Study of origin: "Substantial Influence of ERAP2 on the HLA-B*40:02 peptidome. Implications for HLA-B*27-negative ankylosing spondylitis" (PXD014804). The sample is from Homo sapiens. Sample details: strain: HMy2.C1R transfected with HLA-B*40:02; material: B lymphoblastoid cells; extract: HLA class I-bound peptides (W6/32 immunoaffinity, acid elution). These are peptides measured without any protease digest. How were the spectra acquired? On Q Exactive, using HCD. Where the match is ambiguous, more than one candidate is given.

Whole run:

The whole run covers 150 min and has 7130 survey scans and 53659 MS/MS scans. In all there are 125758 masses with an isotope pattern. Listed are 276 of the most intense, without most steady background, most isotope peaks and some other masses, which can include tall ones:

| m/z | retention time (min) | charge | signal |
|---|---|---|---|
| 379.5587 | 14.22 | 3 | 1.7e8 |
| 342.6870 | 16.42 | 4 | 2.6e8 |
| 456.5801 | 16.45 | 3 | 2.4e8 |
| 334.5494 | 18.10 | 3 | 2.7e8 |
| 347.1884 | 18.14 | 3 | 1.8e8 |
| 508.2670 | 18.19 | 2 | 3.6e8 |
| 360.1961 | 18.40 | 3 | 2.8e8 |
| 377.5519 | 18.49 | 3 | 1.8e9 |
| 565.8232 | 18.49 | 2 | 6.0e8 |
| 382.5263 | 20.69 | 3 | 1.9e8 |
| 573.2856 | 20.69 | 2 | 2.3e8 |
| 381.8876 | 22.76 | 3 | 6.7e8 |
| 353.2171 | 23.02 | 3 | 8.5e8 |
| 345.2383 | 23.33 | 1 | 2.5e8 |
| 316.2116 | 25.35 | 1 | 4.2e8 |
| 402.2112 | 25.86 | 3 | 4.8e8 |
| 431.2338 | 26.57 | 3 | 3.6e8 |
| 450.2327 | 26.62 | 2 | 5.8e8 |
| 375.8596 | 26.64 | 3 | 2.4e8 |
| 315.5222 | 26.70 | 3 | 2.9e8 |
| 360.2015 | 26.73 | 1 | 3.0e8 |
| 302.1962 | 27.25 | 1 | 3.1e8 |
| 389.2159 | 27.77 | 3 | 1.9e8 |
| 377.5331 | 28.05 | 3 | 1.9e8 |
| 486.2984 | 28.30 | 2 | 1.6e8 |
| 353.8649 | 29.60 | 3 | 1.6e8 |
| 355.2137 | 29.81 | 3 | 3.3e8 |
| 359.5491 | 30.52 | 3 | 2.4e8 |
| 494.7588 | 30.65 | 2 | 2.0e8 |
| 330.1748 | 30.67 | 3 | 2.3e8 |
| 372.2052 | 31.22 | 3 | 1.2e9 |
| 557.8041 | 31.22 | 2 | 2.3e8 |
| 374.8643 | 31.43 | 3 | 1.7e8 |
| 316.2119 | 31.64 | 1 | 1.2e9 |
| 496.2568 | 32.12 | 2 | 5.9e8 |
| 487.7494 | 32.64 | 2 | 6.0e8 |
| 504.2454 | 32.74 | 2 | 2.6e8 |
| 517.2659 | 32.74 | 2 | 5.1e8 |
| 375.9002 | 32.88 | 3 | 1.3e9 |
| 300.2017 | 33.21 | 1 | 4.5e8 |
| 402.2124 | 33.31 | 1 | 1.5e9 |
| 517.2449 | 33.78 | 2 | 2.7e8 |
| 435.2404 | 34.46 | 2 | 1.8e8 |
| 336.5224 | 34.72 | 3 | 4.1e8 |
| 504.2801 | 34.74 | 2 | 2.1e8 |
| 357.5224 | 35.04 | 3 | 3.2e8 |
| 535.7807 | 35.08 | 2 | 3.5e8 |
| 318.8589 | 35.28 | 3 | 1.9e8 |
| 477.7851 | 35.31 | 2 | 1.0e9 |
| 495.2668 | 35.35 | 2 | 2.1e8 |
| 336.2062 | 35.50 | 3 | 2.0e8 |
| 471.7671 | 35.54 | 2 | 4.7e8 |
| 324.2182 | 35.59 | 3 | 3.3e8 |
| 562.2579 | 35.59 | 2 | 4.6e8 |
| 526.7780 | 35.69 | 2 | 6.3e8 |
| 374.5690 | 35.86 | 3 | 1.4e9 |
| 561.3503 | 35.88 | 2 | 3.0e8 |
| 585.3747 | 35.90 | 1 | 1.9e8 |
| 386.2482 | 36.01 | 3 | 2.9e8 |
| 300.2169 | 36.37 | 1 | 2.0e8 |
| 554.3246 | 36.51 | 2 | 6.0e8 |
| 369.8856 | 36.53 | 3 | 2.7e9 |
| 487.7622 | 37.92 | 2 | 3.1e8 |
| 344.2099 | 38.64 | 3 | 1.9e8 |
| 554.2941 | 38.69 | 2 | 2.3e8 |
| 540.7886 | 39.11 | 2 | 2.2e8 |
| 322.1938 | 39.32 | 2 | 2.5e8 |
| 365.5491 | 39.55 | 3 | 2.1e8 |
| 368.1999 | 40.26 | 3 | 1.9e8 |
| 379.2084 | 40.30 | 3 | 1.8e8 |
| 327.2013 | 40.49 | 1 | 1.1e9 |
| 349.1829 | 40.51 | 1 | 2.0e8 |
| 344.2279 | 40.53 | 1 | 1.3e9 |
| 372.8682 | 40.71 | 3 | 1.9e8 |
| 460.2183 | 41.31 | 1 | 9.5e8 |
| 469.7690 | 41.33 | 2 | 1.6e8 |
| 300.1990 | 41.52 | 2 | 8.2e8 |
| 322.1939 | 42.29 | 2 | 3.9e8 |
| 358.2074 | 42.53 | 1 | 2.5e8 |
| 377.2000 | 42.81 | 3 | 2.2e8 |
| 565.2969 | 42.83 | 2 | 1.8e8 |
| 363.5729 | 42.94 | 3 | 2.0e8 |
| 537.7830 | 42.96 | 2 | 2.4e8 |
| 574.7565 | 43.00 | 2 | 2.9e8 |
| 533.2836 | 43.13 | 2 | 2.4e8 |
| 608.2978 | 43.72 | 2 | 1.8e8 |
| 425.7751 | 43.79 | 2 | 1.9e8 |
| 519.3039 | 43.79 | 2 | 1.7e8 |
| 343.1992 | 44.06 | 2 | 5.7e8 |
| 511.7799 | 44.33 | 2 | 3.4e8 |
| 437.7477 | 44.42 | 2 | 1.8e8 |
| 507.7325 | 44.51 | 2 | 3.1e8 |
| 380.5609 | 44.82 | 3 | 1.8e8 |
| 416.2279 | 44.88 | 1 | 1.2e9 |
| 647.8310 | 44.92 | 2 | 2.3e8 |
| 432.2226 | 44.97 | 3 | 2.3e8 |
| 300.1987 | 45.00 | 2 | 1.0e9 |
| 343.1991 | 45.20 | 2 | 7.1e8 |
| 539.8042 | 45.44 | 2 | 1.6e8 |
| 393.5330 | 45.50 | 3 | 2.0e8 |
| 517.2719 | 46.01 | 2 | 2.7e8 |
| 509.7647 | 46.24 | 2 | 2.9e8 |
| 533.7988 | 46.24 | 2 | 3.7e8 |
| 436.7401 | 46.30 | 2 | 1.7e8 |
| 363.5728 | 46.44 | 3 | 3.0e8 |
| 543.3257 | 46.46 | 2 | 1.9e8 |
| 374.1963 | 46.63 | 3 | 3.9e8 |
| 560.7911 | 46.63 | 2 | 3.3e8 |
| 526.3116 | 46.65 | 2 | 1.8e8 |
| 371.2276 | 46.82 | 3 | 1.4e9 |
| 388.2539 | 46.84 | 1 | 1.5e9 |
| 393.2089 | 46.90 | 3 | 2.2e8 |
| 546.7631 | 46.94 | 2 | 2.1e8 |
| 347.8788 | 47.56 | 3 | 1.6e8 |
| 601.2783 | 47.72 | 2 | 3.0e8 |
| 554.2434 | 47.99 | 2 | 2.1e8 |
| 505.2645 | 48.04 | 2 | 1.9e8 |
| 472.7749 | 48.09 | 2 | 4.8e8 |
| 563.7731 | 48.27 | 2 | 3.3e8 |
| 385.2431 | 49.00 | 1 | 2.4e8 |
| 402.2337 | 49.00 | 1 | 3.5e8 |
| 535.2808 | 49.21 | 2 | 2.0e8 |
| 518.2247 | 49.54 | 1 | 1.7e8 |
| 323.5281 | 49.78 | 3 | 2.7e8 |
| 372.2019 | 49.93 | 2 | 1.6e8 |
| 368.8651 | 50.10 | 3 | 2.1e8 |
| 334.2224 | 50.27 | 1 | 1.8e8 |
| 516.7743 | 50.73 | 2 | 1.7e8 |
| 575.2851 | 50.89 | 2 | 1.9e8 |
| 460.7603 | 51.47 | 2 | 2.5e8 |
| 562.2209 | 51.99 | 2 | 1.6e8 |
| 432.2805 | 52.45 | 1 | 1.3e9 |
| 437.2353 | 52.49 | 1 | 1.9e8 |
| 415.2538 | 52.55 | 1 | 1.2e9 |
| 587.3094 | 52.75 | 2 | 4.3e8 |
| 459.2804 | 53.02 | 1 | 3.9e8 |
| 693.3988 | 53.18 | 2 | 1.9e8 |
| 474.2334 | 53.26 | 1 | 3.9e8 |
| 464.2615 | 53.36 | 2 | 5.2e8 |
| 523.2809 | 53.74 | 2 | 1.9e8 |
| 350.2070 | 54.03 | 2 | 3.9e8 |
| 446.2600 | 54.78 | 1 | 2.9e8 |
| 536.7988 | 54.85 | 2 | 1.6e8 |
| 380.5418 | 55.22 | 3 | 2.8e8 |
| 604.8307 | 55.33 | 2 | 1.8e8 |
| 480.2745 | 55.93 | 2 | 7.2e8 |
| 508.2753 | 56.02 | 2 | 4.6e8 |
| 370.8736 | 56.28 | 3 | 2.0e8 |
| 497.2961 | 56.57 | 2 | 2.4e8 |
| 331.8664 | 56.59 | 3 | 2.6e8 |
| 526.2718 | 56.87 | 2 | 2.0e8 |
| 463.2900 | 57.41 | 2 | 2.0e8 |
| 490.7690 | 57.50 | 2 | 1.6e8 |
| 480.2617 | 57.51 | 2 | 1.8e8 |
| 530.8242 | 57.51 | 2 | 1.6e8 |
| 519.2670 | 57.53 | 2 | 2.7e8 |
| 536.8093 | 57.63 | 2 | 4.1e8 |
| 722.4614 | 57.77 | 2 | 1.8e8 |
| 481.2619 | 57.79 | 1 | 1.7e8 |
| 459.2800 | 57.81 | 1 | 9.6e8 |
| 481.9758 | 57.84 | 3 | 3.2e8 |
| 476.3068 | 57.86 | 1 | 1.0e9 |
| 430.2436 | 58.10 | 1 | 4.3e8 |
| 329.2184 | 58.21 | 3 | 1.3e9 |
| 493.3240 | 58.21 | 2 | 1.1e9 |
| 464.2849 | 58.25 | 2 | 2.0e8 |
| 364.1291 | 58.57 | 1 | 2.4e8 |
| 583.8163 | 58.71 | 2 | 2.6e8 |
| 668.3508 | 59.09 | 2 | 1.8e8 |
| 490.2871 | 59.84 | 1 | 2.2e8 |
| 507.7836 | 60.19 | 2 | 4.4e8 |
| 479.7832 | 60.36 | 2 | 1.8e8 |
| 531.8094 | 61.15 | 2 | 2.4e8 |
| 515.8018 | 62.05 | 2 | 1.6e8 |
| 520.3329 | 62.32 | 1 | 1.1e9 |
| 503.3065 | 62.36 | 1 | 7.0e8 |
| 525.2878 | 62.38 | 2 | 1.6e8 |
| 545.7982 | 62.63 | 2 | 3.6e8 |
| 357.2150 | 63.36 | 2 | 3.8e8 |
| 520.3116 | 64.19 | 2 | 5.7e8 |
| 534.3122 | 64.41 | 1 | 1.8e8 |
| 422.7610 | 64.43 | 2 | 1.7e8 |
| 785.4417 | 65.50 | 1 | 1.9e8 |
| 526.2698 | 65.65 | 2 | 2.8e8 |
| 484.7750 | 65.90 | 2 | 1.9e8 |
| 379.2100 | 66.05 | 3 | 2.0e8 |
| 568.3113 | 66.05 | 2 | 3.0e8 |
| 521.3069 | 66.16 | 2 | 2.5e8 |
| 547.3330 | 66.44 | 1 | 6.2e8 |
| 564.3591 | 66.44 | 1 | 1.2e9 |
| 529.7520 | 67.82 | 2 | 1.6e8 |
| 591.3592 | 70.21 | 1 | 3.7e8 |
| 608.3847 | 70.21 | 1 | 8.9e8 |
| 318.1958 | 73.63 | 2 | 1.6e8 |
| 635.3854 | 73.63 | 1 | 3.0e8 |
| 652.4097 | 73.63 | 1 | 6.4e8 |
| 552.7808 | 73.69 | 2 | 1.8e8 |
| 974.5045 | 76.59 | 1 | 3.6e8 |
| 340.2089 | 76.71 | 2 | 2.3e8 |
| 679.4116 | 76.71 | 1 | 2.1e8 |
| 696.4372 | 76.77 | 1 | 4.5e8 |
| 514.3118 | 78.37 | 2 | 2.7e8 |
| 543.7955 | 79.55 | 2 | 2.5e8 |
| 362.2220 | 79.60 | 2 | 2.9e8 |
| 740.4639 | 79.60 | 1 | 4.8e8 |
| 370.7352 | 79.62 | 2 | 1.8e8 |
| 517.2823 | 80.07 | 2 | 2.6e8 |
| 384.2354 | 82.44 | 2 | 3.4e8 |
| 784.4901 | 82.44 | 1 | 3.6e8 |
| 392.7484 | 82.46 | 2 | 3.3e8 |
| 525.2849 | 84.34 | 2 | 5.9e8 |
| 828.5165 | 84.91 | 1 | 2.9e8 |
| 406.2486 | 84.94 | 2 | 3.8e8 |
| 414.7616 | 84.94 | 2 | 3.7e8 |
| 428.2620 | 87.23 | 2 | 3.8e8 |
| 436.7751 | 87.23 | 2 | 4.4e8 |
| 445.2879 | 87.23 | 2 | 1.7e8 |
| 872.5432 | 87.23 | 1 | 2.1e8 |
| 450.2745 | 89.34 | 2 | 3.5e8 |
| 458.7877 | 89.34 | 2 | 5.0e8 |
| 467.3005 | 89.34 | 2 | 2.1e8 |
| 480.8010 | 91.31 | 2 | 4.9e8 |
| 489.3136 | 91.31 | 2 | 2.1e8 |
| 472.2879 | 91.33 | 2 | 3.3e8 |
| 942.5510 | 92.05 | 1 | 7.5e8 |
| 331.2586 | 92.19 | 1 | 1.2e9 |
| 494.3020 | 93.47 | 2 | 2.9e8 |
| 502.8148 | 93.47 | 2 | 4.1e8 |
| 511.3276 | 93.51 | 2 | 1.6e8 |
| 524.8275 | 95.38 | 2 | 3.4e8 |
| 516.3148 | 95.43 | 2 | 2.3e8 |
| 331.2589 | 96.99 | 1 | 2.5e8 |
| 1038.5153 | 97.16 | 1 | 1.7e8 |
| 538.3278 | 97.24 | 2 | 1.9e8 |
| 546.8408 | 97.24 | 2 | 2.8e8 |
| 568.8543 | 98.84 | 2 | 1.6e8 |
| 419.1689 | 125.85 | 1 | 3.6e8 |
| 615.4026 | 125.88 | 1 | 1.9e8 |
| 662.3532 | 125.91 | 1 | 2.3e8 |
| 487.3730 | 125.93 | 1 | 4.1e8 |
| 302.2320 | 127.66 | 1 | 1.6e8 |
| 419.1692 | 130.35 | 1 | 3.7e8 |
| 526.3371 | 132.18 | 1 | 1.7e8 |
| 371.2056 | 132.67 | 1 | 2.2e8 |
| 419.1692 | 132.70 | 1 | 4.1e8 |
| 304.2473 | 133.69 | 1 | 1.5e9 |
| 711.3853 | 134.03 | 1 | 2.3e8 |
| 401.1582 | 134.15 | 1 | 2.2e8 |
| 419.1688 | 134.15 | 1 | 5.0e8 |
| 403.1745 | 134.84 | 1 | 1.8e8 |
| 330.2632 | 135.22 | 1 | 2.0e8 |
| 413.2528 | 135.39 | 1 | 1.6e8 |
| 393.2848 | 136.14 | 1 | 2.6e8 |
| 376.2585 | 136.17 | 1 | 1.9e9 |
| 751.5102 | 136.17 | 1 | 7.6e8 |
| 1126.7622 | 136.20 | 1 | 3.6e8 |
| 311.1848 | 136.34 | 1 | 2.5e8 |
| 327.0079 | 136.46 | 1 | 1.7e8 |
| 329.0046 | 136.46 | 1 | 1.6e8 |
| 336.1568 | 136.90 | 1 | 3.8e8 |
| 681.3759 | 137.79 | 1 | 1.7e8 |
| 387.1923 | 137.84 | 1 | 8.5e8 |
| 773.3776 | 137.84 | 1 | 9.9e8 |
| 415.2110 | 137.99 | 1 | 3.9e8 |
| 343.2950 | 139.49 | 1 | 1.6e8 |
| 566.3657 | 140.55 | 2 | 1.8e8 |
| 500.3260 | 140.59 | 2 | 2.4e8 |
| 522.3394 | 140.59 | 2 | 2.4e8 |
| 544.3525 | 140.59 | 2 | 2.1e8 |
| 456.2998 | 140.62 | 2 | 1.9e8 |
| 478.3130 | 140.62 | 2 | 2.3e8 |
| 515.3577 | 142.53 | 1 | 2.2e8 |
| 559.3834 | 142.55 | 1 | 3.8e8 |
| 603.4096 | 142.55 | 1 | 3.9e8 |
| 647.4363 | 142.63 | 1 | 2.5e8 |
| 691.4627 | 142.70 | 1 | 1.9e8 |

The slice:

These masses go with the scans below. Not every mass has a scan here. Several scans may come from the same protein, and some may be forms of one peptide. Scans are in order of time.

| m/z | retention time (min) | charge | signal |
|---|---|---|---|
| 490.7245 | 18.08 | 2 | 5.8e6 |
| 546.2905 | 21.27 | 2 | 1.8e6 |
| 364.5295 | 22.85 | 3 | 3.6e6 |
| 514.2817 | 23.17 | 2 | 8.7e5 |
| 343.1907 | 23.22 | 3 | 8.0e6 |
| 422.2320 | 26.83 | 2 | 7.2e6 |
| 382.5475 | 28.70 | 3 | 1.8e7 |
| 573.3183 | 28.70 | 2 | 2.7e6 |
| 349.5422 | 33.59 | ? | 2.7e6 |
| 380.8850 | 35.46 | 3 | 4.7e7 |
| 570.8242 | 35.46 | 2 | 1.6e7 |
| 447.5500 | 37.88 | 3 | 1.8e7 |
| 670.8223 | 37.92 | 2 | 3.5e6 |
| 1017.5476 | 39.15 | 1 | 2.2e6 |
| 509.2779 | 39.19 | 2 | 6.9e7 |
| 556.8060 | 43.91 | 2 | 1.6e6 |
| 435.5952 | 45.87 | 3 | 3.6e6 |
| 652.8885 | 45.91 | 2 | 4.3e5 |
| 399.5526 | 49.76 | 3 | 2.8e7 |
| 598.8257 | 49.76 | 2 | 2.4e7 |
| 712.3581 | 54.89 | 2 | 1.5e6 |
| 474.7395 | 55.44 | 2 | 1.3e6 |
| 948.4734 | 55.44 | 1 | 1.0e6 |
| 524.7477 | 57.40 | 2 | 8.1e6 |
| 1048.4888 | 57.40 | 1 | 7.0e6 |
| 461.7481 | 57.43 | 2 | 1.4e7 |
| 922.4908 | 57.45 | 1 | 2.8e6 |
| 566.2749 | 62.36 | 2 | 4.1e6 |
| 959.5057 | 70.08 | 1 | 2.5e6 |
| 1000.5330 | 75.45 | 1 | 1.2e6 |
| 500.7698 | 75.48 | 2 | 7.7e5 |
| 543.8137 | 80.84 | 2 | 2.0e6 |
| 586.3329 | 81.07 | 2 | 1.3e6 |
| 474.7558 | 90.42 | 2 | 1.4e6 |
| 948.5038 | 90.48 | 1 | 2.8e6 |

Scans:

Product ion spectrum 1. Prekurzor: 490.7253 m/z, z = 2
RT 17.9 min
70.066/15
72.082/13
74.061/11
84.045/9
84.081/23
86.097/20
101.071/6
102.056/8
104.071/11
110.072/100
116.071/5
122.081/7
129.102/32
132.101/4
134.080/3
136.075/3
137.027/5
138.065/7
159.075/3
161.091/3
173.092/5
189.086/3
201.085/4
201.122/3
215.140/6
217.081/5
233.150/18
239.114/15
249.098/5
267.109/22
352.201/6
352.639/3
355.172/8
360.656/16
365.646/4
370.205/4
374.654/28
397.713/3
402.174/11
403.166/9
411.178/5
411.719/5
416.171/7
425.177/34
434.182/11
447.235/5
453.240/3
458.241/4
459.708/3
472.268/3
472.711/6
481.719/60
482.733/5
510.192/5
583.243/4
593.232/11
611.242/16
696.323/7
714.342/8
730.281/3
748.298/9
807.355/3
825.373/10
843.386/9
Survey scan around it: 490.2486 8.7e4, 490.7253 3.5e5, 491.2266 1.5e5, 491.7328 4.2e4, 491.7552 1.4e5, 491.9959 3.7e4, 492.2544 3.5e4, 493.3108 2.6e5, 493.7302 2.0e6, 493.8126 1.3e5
Ions assigned: y1 132.101, y2 233.150, y3 370.205, y6 714.342, y7 843.386, b2 267.109, b4 510.192, b5 611.242, b6 748.298, b6++ 374.654, b7++ 425.177, y2-H2O 215.140, y3-H2O 352.201, y4-H2O 453.240, y6-H2O 696.323, y7-H2O 825.373, b2-H2O 249.098, b5-H2O 593.232, b6-H2O 730.281, b6-H2O++ 365.646, b7-H2O++ 416.171, a2 239.114, a5 583.243, parent-H2O++ 481.719, T immonium 74.061, E-H2O immonium 84.045, L/I immonium 86.097, E immonium 102.056, H immonium 110.072
Proposed peptides:
#1 HENETHTL	highly likely, 95%
Protein: Ninein (NIN, Q8N4C6)

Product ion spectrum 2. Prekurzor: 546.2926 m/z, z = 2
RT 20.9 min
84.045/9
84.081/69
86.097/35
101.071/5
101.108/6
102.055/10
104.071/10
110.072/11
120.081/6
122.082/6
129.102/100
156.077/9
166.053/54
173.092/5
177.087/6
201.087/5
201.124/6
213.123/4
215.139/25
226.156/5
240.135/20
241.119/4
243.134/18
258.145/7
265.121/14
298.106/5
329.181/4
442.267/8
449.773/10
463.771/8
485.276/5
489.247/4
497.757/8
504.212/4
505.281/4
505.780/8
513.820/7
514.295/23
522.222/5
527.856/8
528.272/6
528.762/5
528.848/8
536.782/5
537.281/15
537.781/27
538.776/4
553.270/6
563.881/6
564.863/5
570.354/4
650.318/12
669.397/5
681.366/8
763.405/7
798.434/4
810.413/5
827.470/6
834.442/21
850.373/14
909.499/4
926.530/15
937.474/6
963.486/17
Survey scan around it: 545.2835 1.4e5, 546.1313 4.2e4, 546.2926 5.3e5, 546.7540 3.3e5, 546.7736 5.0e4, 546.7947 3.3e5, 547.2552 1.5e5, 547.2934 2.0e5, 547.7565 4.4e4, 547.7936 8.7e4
Ions assigned: y1 166.053, y2 265.121, y4 522.222, y5 650.318, y6 763.405, y7 834.442, y8 963.486, b2 258.145, b3 329.181, b4 442.267, b5 570.354, b7 827.470, b8 926.530, b8++ 463.771, y2-CH4SO 201.124, y4-H2O 504.212, b2-H2O 240.135, b2-NH3 241.119, b4-NH3++ 213.123, b8-NH3 909.499, a1 101.108, parent-CH4SO++ 514.295, parent-H2O++ 537.281, parent-NH3++ 537.781, E-H2O immonium 84.045, K-NH3 immonium 84.081, L/I immonium 86.097, Q immonium 101.071, E immonium 102.055
Proposed peptides:
#1 KEALKQEVM(ox)	almost certain, 99%
Protein: Ninein (NIN, Q8N4C6)

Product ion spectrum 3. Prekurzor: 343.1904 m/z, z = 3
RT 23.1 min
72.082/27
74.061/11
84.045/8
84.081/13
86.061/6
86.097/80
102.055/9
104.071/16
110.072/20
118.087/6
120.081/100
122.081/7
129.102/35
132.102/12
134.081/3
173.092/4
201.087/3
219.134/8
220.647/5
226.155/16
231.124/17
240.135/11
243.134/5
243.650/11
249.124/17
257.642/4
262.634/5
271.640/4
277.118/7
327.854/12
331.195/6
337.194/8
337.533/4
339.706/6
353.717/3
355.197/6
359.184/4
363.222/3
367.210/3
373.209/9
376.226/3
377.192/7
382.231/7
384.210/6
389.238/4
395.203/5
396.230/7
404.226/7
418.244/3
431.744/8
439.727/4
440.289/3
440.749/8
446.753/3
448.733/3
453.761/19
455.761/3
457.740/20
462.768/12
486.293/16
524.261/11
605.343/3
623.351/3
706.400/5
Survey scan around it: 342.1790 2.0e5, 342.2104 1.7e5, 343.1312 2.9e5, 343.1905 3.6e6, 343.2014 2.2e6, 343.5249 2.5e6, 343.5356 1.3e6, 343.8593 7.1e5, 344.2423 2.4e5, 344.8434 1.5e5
Ions assigned: y1 132.102, y3 389.238, y4 486.293, y4++ 243.650, y5 623.351, y6++ 376.226, y7++ 440.749, b2 277.118, b4++ 271.640, b6++ 384.210, b7++ 448.733, y2-H2O 243.134, y5-H2O 605.343, y7-H2O++ 431.744, b4-H2O 524.261, b4-H2O++ 262.634, b7-H2O++ 439.727, a2 249.124, int. PK 226.155, int. PKE 355.197, int. EKH-H2O 377.192, int. EKH 395.203, E-H2O immonium 84.045, K-NH3 immonium 84.081, L/I immonium 86.097, E immonium 102.055, H immonium 110.072, F immonium 120.081
Proposed peptides:
#1 FEKHPKEL	almost certain, 99%
Protein: Large ribosomal subunit protein mL51 (MRPL51, Q4U2R6)

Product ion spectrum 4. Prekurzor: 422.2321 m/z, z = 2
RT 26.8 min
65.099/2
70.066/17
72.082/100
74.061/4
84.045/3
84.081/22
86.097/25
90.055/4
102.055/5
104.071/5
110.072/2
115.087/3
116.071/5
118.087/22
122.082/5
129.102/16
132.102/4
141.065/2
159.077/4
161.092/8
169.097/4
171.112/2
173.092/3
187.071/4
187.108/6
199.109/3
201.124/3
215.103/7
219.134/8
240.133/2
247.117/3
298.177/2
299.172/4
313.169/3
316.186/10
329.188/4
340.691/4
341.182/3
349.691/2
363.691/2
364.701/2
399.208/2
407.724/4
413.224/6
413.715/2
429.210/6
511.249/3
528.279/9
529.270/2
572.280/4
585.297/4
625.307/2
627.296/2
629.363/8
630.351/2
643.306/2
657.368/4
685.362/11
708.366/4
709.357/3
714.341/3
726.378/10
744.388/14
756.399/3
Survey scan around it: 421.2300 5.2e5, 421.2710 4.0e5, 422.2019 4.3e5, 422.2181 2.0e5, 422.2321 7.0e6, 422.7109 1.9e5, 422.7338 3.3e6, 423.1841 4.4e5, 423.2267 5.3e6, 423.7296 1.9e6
Ions assigned: y1 118.087, y2 219.134, y3 316.186, y6 629.363, y7 744.388, b2 215.103, b5 528.279, b6++ 313.169, b7 726.378, b7++ 363.691, y2-H2O 201.124, y3-H2O 298.177, b5-NH3 511.249, b7-H2O 708.366, b7-NH3 709.357, a2 187.108, parent-H2O++ 413.224, parent-NH3++ 413.715, int. AP 169.097, int. PT-CO 171.112, int. PT 199.109, int. DKNA 429.210, P immonium 70.066, V immonium 72.082, T immonium 74.061, K-NH3 immonium 84.081
Proposed peptides:
#1 VDKNAPTV	highly likely, 95%
Protein: Coronin-1A (CORO1A, P31146)

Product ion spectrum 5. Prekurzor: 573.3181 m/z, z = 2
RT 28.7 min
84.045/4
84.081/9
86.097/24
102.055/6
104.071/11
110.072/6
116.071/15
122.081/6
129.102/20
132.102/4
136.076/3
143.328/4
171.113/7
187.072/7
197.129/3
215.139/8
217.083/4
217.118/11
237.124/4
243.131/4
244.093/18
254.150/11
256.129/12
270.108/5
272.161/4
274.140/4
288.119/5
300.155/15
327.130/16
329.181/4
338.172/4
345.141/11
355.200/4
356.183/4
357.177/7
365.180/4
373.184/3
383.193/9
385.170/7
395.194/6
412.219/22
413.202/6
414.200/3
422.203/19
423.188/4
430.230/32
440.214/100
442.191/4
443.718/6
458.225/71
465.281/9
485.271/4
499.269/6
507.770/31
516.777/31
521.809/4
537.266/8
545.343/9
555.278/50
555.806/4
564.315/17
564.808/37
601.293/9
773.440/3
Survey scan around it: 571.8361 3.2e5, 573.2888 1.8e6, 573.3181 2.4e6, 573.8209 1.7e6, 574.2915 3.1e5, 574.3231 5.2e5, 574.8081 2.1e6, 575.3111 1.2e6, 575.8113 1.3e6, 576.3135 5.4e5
Ions assigned: y1 132.102, y4 545.343, y7++ 465.281, b2 217.083, b3 373.184, b5 601.293, b7++ 443.718, b8++ 507.770, parent-H2O++ 564.315, parent-NH3++ 564.808, E-H2O immonium 84.045, K-NH3 immonium 84.081, L/I immonium 86.097, E immonium 102.055
Proposed peptides:
#1 SERIDREKL	highly likely, 90%
Protein: Msx2-interacting protein (SPEN, Q96T58)

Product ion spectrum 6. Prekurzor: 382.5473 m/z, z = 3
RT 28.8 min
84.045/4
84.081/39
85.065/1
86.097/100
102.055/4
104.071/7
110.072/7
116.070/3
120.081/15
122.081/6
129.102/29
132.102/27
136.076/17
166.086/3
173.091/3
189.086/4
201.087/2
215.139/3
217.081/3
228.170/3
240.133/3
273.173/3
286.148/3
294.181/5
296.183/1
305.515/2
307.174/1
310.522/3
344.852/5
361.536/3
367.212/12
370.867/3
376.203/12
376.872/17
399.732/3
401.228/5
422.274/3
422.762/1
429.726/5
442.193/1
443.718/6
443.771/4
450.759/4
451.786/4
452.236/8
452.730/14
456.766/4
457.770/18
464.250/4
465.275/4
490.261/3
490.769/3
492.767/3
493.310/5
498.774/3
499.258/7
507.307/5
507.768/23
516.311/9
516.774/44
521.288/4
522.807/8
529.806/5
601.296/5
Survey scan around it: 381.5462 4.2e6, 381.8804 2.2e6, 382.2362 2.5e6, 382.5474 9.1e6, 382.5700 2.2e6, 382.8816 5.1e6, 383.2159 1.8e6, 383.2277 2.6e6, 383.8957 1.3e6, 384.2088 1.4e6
Same neutral mass as scan 5, at another charge and at about the same time. The peaks in common include scan 5's b2, b5, b7++, b8++, y1 and y7++.
Ions assigned: y1 132.102, y4++ 273.173, y7++ 465.275, y7+++ 310.522, y8++ 529.806, b2 217.081, b5 601.296, b7++ 443.718, b8++ 507.768, y7-NH3++ 456.766, y8-NH3++ 521.288, b8-H2O++ 498.774, b8-NH3++ 499.258, a2 189.086, parent-NH3+++ 376.872, E-H2O immonium 84.045, K-NH3 immonium 84.081, L/I immonium 86.097, E immonium 102.055
Proposed peptides:
#1 SERIDREKL	almost certain, 99%
Protein: Msx2-interacting protein (SPEN, Q96T58)

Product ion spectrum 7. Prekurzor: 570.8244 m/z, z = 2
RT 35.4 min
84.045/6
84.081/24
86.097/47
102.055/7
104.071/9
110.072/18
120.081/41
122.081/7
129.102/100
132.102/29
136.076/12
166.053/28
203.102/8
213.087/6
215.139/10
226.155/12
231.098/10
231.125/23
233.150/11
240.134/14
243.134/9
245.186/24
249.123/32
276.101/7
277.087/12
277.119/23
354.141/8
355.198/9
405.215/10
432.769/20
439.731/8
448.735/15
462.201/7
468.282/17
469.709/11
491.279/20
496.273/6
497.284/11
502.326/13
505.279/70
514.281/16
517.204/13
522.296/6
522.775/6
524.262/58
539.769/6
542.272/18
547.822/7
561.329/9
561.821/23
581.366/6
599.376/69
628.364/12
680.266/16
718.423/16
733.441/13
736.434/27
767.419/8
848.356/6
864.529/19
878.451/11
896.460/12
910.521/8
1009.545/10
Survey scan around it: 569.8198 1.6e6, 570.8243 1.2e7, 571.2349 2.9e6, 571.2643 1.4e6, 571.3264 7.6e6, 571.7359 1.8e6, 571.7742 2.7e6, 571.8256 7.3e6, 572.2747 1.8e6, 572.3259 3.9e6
Against scan 3, this peptide measures about 113.08 Da heavier. Shared peaks include scan 3's b2, b7++ and y1. Moved by the same mass, divided by the ion's charge: scan 3's y3 to 502.326 (y4 here), y4 to 599.376 (y5 here), y5 to 736.434 (y6 here), y6++ to 432.769 (y7++ here).
Ions assigned: y1 132.102, y2 245.186, y4 502.326, y5 599.376, y6 736.434, y7 864.529, y7++ 432.769, b2 277.119, b3 405.215, b4 542.272, b6 767.419, b7 896.460, b7++ 448.735, b8 1009.545, b8++ 505.279, y5-H2O 581.366, y6-H2O 718.423, b4-H2O 524.262, b7-H2O 878.451, b7-H2O++ 439.731, b8-H2O++ 496.273, a2 249.123, a4 514.281, parent-H2O++ 561.821, int. EL-CO 215.139, int. PK 226.155, int. EL 243.134, int. PKE 355.198, int. PKEL 468.282, E-H2O immonium 84.045, K-NH3 immonium 84.081, L/I immonium 86.097, E immonium 102.055, H immonium 110.072, F immonium 120.081
Proposed peptides:
#1 FEKHPKELI	almost certain, 99%
Protein: Large ribosomal subunit protein mL51 (MRPL51, Q4U2R6)
Probably co-isolated: SEHYYPAQM(ox), charge 2, m/z 571.23; its peaks: y1 166.053, b3 354.141, y4 462.201, b4 517.204, b5 680.266, b7 848.356

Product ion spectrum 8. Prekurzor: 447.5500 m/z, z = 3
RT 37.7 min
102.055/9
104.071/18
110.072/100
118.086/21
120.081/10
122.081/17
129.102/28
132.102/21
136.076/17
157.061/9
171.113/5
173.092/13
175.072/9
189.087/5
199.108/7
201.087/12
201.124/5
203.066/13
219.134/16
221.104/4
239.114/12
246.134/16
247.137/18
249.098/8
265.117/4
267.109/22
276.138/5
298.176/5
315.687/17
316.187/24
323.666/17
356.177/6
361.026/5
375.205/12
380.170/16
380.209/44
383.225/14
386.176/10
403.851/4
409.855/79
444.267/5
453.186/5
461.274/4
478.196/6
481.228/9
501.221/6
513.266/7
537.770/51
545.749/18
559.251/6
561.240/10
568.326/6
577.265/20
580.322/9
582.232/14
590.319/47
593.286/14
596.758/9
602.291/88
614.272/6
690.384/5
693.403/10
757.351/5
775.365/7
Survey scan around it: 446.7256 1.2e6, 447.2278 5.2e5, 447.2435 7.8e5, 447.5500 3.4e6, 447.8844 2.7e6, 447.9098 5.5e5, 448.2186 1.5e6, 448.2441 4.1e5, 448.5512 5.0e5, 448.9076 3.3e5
Ions assigned: y1 132.102, y5++ 315.687, y6++ 380.209, y8++ 537.770, y9++ 602.291, b2 267.109, b3 453.186, b4 582.232, y9-H2O++ 593.286, b2-H2O 249.098, b8-NH3++ 561.240, b9-NH3++ 596.758, a2 239.114, E immonium 102.055, H immonium 110.072
Proposed peptides:
#1 HEWEERRDAL	almost certain, 99%
Protein: Zinc finger CCCH domain-containing protein 7A (ZC3H7A, Q8IWR0)

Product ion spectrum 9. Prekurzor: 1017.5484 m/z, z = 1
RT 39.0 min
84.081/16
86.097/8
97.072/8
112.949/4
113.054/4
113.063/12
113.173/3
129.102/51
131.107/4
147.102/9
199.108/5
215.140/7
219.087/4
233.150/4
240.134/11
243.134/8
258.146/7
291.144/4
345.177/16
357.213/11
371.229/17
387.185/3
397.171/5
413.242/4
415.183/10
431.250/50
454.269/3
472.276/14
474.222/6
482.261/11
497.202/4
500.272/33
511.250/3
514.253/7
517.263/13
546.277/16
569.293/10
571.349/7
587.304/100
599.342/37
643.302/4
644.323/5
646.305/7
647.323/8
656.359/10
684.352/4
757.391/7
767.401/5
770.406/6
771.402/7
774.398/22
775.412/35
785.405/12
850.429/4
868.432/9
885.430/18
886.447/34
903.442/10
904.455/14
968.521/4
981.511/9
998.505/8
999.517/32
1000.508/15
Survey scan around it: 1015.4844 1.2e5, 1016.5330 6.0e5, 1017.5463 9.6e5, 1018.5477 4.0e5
Ions assigned: y2 233.150, y4 431.250, y5 546.277, y6 647.323, y7 775.412, y8 904.455, b2 243.134, b3 371.229, b4 472.276, b5 587.304, b6 684.352, b7 785.405, b8 886.447, y4-H2O 413.242, b4-H2O 454.269, b5-H2O 569.293, b7-H2O 767.401, b8-H2O 868.432, a2 215.140, a6 656.359, parent-NH3 1000.508, int. PT 199.108, int. EK-H2O 240.134, int. EK 258.146, int. KTD 345.177, int. TDPT 415.183, int. EKTD 474.222, K-NH3 immonium 84.081, L/I immonium 86.097
Proposed peptides:
#1 IEKTDPTTL	almost certain, 99%
Protein: C-1-tetrahydrofolate synthase, cytoplasmic (MTHFD1, P11586)

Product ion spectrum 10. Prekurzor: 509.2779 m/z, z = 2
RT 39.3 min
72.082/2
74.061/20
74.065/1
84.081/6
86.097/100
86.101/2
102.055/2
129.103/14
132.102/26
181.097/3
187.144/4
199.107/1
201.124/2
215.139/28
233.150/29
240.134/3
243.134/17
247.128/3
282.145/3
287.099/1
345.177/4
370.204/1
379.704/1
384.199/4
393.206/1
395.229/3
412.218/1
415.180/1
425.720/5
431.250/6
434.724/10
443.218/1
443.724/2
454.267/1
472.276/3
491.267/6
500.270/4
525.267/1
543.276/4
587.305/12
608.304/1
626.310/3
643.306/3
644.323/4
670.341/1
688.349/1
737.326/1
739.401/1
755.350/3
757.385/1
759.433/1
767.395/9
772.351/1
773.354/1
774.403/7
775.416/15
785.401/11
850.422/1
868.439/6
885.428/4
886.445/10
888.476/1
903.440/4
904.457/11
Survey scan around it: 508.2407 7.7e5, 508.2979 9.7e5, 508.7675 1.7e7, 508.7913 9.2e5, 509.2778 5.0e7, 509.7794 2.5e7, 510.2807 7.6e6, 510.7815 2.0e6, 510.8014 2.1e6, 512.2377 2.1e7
The same neutral mass as scan 9, at another charge and at about the same time. The peaks in common include that scan's b4, b5, b7, b8, y2, y4, y7 and y8.
Ions assigned: y1 132.102, y2 233.150, y4 431.250, y7 775.416, y8 904.457, b2 243.134, b4 472.276, b5 587.305, b7 785.401, b7++ 393.206, b8 886.445, b8++ 443.724, y7-NH3++ 379.704, b4-H2O 454.267, b7-H2O 767.395, b7-H2O++ 384.199, b8-H2O 868.439, b8-H2O++ 434.724, a2 215.139, parent-H2O++ 500.270, int. PT-H2O 181.097, int. PT 199.107, int. KTD 345.177, int. TDPT 415.180, T immonium 74.061, K-NH3 immonium 84.081, L/I immonium 86.097, E immonium 102.055
Proposed peptides:
#1 IEKTDPTTL	almost certain, 99%
Protein: C-1-tetrahydrofolate synthase, cytoplasmic (MTHFD1, P11586)

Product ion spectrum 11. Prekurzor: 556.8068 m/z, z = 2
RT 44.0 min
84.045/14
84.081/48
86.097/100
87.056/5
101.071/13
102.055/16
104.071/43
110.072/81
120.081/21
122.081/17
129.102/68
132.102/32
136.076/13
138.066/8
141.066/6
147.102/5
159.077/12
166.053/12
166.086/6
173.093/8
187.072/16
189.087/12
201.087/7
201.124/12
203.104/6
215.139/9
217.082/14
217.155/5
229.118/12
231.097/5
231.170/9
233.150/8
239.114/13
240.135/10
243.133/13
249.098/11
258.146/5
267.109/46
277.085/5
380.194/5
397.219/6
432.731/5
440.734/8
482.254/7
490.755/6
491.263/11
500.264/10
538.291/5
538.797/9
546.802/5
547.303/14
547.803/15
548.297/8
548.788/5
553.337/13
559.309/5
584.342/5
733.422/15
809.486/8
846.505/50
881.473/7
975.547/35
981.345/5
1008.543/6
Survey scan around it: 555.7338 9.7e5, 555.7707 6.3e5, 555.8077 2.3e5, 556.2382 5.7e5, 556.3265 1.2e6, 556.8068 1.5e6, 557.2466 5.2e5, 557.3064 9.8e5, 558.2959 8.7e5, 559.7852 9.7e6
Ions assigned: y1 132.102, y2 233.150, y7 733.422, y8 846.505, y9 975.547, b2 267.109, b3 380.194, b7++ 397.219, b8++ 440.734, b9++ 491.263, y2-H2O 215.139, b2-H2O 249.098, b9-H2O++ 482.254, a2 239.114, parent-H2O++ 547.803, parent-NH3++ 548.297, int. ST 189.087, int. SI 201.124, int. EI 243.133, E-H2O immonium 84.045, L/I immonium 86.097, E immonium 102.055, H immonium 110.072
Proposed peptides:
#1 HEIGRSISTL	almost certain, 99%
Protein: Anion exchange protein 2 (SLC4A2, P04920)

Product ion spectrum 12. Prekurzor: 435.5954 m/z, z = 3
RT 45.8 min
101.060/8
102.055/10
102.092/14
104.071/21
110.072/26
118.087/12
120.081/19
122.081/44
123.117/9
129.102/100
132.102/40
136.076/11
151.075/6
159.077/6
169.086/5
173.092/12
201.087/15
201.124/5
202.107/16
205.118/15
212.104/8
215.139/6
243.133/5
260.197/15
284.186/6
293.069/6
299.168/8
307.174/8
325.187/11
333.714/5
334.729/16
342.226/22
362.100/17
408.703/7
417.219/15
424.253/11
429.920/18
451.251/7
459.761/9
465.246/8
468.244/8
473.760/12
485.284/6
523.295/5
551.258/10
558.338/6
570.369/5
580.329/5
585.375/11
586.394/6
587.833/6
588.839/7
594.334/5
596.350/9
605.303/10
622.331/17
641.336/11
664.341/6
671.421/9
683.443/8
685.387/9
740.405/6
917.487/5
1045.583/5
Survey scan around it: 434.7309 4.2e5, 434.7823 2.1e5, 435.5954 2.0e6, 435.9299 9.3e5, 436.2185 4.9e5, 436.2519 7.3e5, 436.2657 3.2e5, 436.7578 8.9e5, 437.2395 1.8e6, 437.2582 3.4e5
Ions assigned: y1 132.102, y2 260.197, y5 586.394, y6 683.443, y6++ 342.226, y10++ 588.839, b5 622.331, b7++ 417.219, b8++ 473.760, b9 1045.583, b9++ 523.295, y6-NH3++ 333.714, y10-NH3++ 580.329, b4-NH3 468.244, b5-NH3 605.303, b7-NH3++ 408.703, b8-NH3++ 465.246, a5 594.334, parent-NH3+++ 429.920, int. PNI 325.187, int. PNIV 424.253, E immonium 102.055, H immonium 110.072
Proposed peptides:
#1 KELNHPNIVKL	almost certain, 99%
Protein: Cyclin-dependent kinase 2 (CDK2, P24941)

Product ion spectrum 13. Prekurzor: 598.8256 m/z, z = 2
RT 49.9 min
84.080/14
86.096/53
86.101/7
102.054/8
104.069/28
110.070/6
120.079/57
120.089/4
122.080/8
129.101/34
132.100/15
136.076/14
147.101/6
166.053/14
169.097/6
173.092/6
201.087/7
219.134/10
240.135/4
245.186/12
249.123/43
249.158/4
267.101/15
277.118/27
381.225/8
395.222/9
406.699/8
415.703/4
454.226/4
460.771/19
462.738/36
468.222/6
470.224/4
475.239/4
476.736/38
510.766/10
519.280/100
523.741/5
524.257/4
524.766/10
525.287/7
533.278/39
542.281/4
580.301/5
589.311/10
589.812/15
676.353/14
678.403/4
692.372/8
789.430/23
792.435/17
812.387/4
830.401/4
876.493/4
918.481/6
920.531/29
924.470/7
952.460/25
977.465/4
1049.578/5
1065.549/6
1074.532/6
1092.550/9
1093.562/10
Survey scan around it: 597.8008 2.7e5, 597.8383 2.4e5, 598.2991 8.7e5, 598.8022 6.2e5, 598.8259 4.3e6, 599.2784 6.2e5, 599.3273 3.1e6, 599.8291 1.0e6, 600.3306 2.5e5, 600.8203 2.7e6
Ions assigned: y1 132.100, y2 245.186, y6 792.435, y7 920.531, y7++ 460.771, y8 1049.578, y8++ 525.287, b2 277.118, b7 952.460, b7++ 476.736, b8 1065.549, b8++ 533.278, b7-NH3++ 468.222, b8-NH3++ 524.766, a2 249.123, a7 924.470, parent-H2O++ 589.812, K-NH3 immonium 84.080, L/I immonium 86.096, E immonium 102.054, F immonium 120.079, Y immonium 136.076
Proposed peptides:
#1 FEKNRNYIL	almost certain, 99%
Protein: Geranylgeranyl transferase type-1 subunit beta (PGGT1B, P53609)

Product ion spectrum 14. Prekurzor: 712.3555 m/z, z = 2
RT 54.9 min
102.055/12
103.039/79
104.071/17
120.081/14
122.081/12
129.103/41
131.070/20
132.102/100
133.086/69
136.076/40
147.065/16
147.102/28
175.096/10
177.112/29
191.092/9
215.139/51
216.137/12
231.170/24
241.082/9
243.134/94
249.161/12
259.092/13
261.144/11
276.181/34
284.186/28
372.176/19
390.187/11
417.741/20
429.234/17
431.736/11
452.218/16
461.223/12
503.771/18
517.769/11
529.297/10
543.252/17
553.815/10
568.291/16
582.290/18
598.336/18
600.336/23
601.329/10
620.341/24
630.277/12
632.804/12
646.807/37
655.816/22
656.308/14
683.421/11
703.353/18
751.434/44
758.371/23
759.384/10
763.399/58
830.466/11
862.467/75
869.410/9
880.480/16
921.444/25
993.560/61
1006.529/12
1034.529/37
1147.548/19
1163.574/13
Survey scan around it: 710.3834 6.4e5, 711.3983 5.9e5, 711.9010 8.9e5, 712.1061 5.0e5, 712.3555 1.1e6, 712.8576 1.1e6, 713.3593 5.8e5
Ions assigned: y1 132.102, y2 261.144, y3 390.187, b4 543.252, b5 630.277, b6 758.371, b7 921.444, b7++ 461.223, b8 1034.529, b8++ 517.769, b9 1163.574, b9++ 582.290, b10++ 646.807, y2-H2O 243.134, y3-H2O 372.176, b7-H2O++ 452.218, a8 1006.529, parent-H2O++ 703.353, E immonium 102.055, Y immonium 136.076
Proposed peptides:
#1 REQESKYIEEL	almost certain, 99%
Protein: Nuclear receptor coactivator 3 (NCOA3, Q9Y6Q9)

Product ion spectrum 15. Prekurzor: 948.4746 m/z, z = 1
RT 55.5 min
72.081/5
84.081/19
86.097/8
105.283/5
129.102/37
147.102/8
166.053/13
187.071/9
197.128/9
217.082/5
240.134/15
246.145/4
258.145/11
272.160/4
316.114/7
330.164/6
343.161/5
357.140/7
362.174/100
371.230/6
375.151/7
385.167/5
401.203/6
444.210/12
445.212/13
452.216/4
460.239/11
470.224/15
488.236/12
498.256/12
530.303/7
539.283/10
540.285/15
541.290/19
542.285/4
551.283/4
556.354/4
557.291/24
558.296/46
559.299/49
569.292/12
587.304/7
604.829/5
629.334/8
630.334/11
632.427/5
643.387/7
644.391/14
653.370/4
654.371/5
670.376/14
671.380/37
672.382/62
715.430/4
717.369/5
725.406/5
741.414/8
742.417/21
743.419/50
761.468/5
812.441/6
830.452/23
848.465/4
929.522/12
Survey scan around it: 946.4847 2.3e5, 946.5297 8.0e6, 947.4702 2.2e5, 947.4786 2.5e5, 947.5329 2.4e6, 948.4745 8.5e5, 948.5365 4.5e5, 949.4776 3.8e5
Ions assigned: y1 166.053, y3 362.174, b2 217.082, b3 330.164, b4 401.203, b5 488.236, b6 587.304, b5-H2O 470.224, b6-H2O 569.292, a5 460.239, int. ASV-H2O 240.134, int. ASV 258.145, int. LAS 272.160, int. LASV 371.230, V immonium 72.081, L/I immonium 86.097
Proposed peptides:
#1 SELASVPVM(ox)	almost certain, 99%
Protein: Zinc finger CCCH domain-containing protein 7A (ZC3H7A, Q8IWR0)

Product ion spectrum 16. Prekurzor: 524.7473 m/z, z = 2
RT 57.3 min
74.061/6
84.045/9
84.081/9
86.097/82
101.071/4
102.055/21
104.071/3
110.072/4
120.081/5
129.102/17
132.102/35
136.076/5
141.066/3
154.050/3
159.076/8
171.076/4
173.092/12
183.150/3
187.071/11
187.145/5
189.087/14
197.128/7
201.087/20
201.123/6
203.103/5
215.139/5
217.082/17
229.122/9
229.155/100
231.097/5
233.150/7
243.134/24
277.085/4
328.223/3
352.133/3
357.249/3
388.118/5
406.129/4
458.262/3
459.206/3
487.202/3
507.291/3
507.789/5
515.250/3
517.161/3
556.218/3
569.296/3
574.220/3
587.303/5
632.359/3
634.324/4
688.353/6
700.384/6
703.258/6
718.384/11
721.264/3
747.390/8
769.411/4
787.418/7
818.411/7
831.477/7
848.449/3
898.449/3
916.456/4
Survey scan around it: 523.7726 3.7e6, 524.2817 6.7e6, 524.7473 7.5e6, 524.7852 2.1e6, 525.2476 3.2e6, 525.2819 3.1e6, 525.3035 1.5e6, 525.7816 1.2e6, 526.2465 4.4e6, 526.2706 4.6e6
Ions assigned: y1 132.102, y2 229.155, y3 328.223, b2 229.122, b4 487.202, b6 721.264, b6-H2O 703.258, a2 201.123, a4 459.206, int. VP 197.128, int. EM(ox) 277.085, int. EEM(ox)-H2O 388.118, int. EEM(ox) 406.129, E-H2O immonium 84.045, L/I immonium 86.097, E immonium 102.055
Proposed peptides:
#1 VEEEM(ox)SVPL	almost certain, 99%
Protein: NADH dehydrogenase [ubiquinone] flavoprotein 1, mitochondrial (NDUFV1, P49821)

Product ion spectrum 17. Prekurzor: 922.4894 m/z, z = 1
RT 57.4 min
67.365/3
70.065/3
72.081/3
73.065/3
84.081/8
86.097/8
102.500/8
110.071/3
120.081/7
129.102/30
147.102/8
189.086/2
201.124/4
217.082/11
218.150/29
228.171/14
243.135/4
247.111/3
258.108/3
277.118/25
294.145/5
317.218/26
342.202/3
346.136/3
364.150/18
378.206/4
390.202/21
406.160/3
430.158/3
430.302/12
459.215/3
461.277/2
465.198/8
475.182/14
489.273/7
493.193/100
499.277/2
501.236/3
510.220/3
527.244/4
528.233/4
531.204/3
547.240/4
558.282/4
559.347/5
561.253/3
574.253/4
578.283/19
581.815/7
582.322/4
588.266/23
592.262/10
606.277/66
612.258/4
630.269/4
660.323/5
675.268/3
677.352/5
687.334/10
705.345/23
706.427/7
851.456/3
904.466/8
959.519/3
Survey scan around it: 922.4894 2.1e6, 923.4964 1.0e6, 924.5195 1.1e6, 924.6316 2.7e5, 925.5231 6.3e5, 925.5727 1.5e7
Ions assigned: y2 218.150, y3 317.218, y4 430.302, y5 559.347, b2 217.082, b3 364.150, b4 493.193, b5 606.277, b6 705.345, b4-H2O 475.182, b5-H2O 588.266, b6-H2O 687.334, a2 189.086, a4 465.198, a5 578.283, a6 677.352, int. VK 228.171, int. EI 243.135, int. EF 277.118, int. EIV 342.202, int. FEI 390.202, int. EFE 406.160, int. FEIV 489.273, V immonium 72.081, K-NH3 immonium 84.081, L/I immonium 86.097, F immonium 120.081
Proposed peptides:
#1 SEFEIVKA	almost certain, 99%
Protein: Alpha-centractin (ACTR1A, P61163)

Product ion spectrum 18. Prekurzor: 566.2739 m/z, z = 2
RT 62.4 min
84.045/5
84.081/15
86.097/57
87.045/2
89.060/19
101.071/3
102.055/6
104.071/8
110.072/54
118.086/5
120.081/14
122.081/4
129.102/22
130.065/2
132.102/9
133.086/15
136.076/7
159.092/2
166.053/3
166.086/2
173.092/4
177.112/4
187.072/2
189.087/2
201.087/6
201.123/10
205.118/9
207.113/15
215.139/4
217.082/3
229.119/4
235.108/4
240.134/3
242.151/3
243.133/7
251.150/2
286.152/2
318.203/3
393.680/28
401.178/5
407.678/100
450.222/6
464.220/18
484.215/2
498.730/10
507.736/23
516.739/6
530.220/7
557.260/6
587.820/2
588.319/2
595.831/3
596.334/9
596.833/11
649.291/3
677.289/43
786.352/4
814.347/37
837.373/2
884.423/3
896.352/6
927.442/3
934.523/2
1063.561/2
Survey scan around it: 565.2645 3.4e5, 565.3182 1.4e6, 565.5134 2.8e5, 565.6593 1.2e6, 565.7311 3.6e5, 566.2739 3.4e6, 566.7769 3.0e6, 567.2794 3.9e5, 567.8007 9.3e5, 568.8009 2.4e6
Ions assigned: y1 118.086, y2 205.118, y3 318.203, b2 286.152, b3 401.178, b4 530.220, b5 677.289, b6 814.347, b6++ 407.678, b7++ 464.220, b8++ 507.736, b8-H2O++ 498.730, a5 649.291, a6 786.352, int. IS 201.123, int. HI 251.150, E-H2O immonium 84.045, L/I immonium 86.097, E immonium 102.055, H immonium 110.072, F immonium 120.081
Proposed peptides:
#1 REDEFHISV	almost certain, 99%
Protein: Choline kinase alpha (CHKA, P35790)

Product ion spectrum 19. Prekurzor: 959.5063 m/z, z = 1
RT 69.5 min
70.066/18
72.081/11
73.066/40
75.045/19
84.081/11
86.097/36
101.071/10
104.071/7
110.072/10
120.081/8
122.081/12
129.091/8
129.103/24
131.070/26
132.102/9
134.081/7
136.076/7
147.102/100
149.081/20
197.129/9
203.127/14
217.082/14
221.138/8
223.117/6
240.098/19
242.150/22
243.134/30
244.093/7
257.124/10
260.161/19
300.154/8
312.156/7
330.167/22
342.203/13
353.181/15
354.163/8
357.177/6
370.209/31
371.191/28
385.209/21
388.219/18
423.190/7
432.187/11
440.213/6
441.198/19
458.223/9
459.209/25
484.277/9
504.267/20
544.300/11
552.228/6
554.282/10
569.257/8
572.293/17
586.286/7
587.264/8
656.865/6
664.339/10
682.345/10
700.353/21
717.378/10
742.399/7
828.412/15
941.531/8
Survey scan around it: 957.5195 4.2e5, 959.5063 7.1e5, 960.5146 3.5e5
Ions assigned: y1 132.102, y2 260.161, y3 388.219, y6 717.378, b2 243.134, b3 330.167, b4 459.209, b5 572.293, b6 700.353, b7 828.412, y2-H2O 242.150, y3-H2O 370.209, y4-NH3 484.277, b4-H2O 441.198, b5-H2O 554.282, b6-H2O 682.345, a5 544.300, int. ELQ-H2O 353.181, int. ELQ 371.191, int. SELQ 458.223, L/I immonium 86.097, Q immonium 101.071
Proposed peptides:
#1 LESELQQL	almost certain, 99%
Protein: Pre-B-cell leukemia transcription factor-interacting protein 1 (PBXIP1, Q96AQ6)

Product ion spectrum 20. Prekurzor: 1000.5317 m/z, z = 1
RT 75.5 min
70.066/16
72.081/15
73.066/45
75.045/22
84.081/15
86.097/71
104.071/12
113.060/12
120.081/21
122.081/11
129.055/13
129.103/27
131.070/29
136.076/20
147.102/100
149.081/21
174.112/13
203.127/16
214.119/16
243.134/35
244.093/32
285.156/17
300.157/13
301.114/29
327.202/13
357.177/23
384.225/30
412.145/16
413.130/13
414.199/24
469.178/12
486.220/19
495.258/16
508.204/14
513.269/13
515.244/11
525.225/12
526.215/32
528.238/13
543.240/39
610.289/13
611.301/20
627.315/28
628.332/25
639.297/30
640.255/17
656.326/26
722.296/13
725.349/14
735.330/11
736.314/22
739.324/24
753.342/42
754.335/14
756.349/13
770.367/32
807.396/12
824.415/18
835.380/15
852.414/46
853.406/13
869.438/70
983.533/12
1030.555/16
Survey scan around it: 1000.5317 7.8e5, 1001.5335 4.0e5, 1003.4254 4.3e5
Ions assigned: b2 243.134, b3 357.177, b4 486.220, b5 543.240, b6 656.326, b7 770.367, b8 869.438, y3-H2O 327.202, b5-H2O 525.225, b5-NH3 526.215, b6-NH3 639.297, b7-NH3 753.342, b8-NH3 852.414, a5 515.244, a6 628.332, int. GLN 285.156, int. EGL 300.157, int. NEG 301.114, int. GLNV 384.225, int. NEGL 414.199, V immonium 72.081, L/I immonium 86.097
Proposed peptides:
#1 IENEGLNVL	almost certain, 99%
Protein: Ninein (NIN, Q8N4C6)

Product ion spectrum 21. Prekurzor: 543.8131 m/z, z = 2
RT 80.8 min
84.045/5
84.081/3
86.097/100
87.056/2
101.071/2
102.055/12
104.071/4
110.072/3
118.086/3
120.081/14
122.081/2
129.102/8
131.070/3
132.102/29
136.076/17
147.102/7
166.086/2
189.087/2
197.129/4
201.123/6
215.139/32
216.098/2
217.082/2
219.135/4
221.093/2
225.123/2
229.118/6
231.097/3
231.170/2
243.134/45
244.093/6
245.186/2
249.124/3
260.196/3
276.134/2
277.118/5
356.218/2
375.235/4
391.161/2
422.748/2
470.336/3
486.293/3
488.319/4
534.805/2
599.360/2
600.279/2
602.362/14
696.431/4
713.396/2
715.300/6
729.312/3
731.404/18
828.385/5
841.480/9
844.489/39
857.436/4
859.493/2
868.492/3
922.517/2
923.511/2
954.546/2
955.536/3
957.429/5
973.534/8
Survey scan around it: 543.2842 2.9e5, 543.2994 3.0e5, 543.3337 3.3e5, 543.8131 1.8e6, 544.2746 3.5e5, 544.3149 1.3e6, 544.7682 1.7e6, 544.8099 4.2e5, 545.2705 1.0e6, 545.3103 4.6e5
Ions assigned: y1 132.102, y2 219.135, y3 375.235, y4 488.319, y5 602.362, y6 731.404, y7 844.489, y7++ 422.748, y8 973.534, b2 243.134, b3 356.218, b7 868.492, y2-H2O 201.123, y6-H2O 713.396, b2-H2O 225.123, a2 215.139, parent-H2O++ 534.805, int. EN-CO 216.098, int. EN 244.093, E-H2O immonium 84.045, L/I immonium 86.097, N immonium 87.056, E immonium 102.055
Proposed peptides:
#1 LELENLRSL	almost certain, 99%
Protein: Choline kinase alpha (CHKA, P35790)

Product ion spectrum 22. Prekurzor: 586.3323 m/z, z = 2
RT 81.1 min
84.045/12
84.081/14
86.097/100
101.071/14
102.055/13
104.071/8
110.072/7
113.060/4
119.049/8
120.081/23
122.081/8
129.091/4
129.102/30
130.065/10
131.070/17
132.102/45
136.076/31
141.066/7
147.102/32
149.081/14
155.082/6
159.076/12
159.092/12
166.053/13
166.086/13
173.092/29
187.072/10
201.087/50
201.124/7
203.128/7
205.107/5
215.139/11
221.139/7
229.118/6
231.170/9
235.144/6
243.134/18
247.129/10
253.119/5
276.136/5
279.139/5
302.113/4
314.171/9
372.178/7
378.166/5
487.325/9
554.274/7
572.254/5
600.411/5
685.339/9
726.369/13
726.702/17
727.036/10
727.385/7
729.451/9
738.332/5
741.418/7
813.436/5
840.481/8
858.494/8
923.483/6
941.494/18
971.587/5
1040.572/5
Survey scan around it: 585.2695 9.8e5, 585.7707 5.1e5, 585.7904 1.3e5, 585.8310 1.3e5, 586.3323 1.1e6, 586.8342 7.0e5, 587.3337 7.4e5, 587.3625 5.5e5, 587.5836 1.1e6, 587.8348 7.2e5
Ions assigned: y1 132.102, y2 231.170, y4 487.325, y5 600.411, y6 729.451, y7 858.494, y8 971.587, b2 201.087, b3 314.171, b5 572.254, b6 685.339, b7 813.436, b8 941.494, b9 1040.572, y7-H2O 840.481, b8-H2O 923.483, a2 173.092, int. EL-CO 215.139, int. EL 243.134, int. ELE 372.178, E-H2O immonium 84.045, K-NH3 immonium 84.081, L/I immonium 86.097, Q immonium 101.071, E immonium 102.055
Proposed peptides:
#1 AELEELKQVL	almost certain, 99%
Protein: Inositol 1,4,5-triphosphate receptor associated 2 (IRAG2, Q12912)

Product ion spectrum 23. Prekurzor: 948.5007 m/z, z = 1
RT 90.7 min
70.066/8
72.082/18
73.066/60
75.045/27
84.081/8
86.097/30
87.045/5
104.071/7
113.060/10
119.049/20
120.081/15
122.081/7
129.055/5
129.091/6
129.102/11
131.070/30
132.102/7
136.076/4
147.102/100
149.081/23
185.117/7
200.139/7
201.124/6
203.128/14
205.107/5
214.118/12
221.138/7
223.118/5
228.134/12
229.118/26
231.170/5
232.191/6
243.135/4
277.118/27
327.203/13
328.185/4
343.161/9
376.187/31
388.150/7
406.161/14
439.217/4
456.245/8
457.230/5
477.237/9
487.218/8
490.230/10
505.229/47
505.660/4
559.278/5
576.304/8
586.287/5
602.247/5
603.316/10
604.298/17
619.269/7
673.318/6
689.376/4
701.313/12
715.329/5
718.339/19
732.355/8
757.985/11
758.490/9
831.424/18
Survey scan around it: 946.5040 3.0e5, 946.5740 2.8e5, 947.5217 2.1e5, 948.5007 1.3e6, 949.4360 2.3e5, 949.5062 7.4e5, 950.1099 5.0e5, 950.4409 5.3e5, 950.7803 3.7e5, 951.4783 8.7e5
Ions assigned: y2 231.170, b2 229.118, b3 376.187, b4 505.229, b5 604.298, b6 718.339, b7 831.424, y3-H2O 327.203, b4-H2O 487.218, b5-H2O 586.287, b6-NH3 701.313, a2 201.124, a4 477.237, a5 576.304, int. EVN 343.161, int. EFE-H2O 388.150, int. EFE 406.161, int. EVNI 456.245, int. FEVN 490.230, V immonium 72.082, L/I immonium 86.097, F immonium 120.081
Proposed peptides:
#1 VEFEVNIV	almost certain, 99%
Protein: Vacuolar protein sorting-associated protein 26C (VPS26C, O14972)

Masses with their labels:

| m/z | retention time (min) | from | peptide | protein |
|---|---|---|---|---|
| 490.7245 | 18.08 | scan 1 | HENETHTL | NIN |
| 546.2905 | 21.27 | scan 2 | KEALKQEVM(ox) | NIN |
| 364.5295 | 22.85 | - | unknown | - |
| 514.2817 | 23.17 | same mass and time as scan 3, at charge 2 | FEKHPKEL | MRPL51 |
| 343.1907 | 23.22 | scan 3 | FEKHPKEL | MRPL51 |
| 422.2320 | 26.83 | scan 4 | VDKNAPTV | CORO1A |
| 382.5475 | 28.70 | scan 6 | SERIDREKL | SPEN |
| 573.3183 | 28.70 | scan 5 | SERIDREKL | SPEN |
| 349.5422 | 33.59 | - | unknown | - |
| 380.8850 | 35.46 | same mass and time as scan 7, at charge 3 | FEKHPKELI | MRPL51 |
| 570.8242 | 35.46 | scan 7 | FEKHPKELI | MRPL51 |
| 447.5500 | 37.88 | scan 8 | HEWEERRDAL | ZC3H7A |
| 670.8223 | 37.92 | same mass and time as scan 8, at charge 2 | HEWEERRDAL | ZC3H7A |
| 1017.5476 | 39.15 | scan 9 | IEKTDPTTL | MTHFD1 |
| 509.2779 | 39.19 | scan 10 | IEKTDPTTL | MTHFD1 |
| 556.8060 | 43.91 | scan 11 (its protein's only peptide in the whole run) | HEIGRSISTL | SLC4A2 (rests on one peptide) |
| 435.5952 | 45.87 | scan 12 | KELNHPNIVKL | CDK2 |
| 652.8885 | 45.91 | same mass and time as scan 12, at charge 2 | KELNHPNIVKL | CDK2 |
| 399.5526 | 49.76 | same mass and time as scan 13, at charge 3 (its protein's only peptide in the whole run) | FEKNRNYIL | PGGT1B (rests on one peptide) |
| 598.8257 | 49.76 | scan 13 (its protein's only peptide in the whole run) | FEKNRNYIL | PGGT1B (rests on one peptide) |
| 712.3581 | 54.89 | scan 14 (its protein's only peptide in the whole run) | REQESKYIEEL | NCOA3 (rests on one peptide) |
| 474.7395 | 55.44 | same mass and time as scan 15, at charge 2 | SELASVPVM(ox) | ZC3H7A |
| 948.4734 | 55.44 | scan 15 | SELASVPVM(ox) | ZC3H7A |
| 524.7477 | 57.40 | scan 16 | VEEEM(ox)SVPL | NDUFV1 |
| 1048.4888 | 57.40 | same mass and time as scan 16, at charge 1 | VEEEM(ox)SVPL | NDUFV1 |
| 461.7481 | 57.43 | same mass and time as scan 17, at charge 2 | SEFEIVKA | ACTR1A |
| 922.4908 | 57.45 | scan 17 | SEFEIVKA | ACTR1A |
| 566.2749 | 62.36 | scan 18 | REDEFHISV | CHKA |
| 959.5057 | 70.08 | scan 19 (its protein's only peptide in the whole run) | LESELQQL | PBXIP1 (rests on one peptide) |
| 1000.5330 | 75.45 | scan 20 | IENEGLNVL | NIN |
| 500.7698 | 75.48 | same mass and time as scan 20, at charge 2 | IENEGLNVL | NIN |
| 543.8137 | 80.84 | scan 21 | LELENLRSL | CHKA |
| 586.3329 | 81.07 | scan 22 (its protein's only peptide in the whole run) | AELEELKQVL | IRAG2 (rests on one peptide) |
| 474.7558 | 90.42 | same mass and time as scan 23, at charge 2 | VEFEVNIV | VPS26C |
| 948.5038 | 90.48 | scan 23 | VEFEVNIV | VPS26C |

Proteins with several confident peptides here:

- Scans 1, 2 and 20: 3 peptides of Ninein (NIN, Q8N4C6). These scans cover residues 658-665, 1316-1324 and 1796-1804 of its 2090 residues.
- Scans 3 and 7: 2 peptides of Large ribosomal subunit protein mL51 (MRPL51, Q4U2R6). These scans cover residues 66-74 of its 128 residues.
- Scans 8 and 15: 2 peptides of Zinc finger CCCH domain-containing protein 7A (ZC3H7A, Q8IWR0). These scans cover residues 232-240 and 931-940 of its 971 residues.
- Scans 18 and 21: 2 peptides of Choline kinase alpha (CHKA, P35790). These scans cover residues 107-115 and 284-292 of its 457 residues.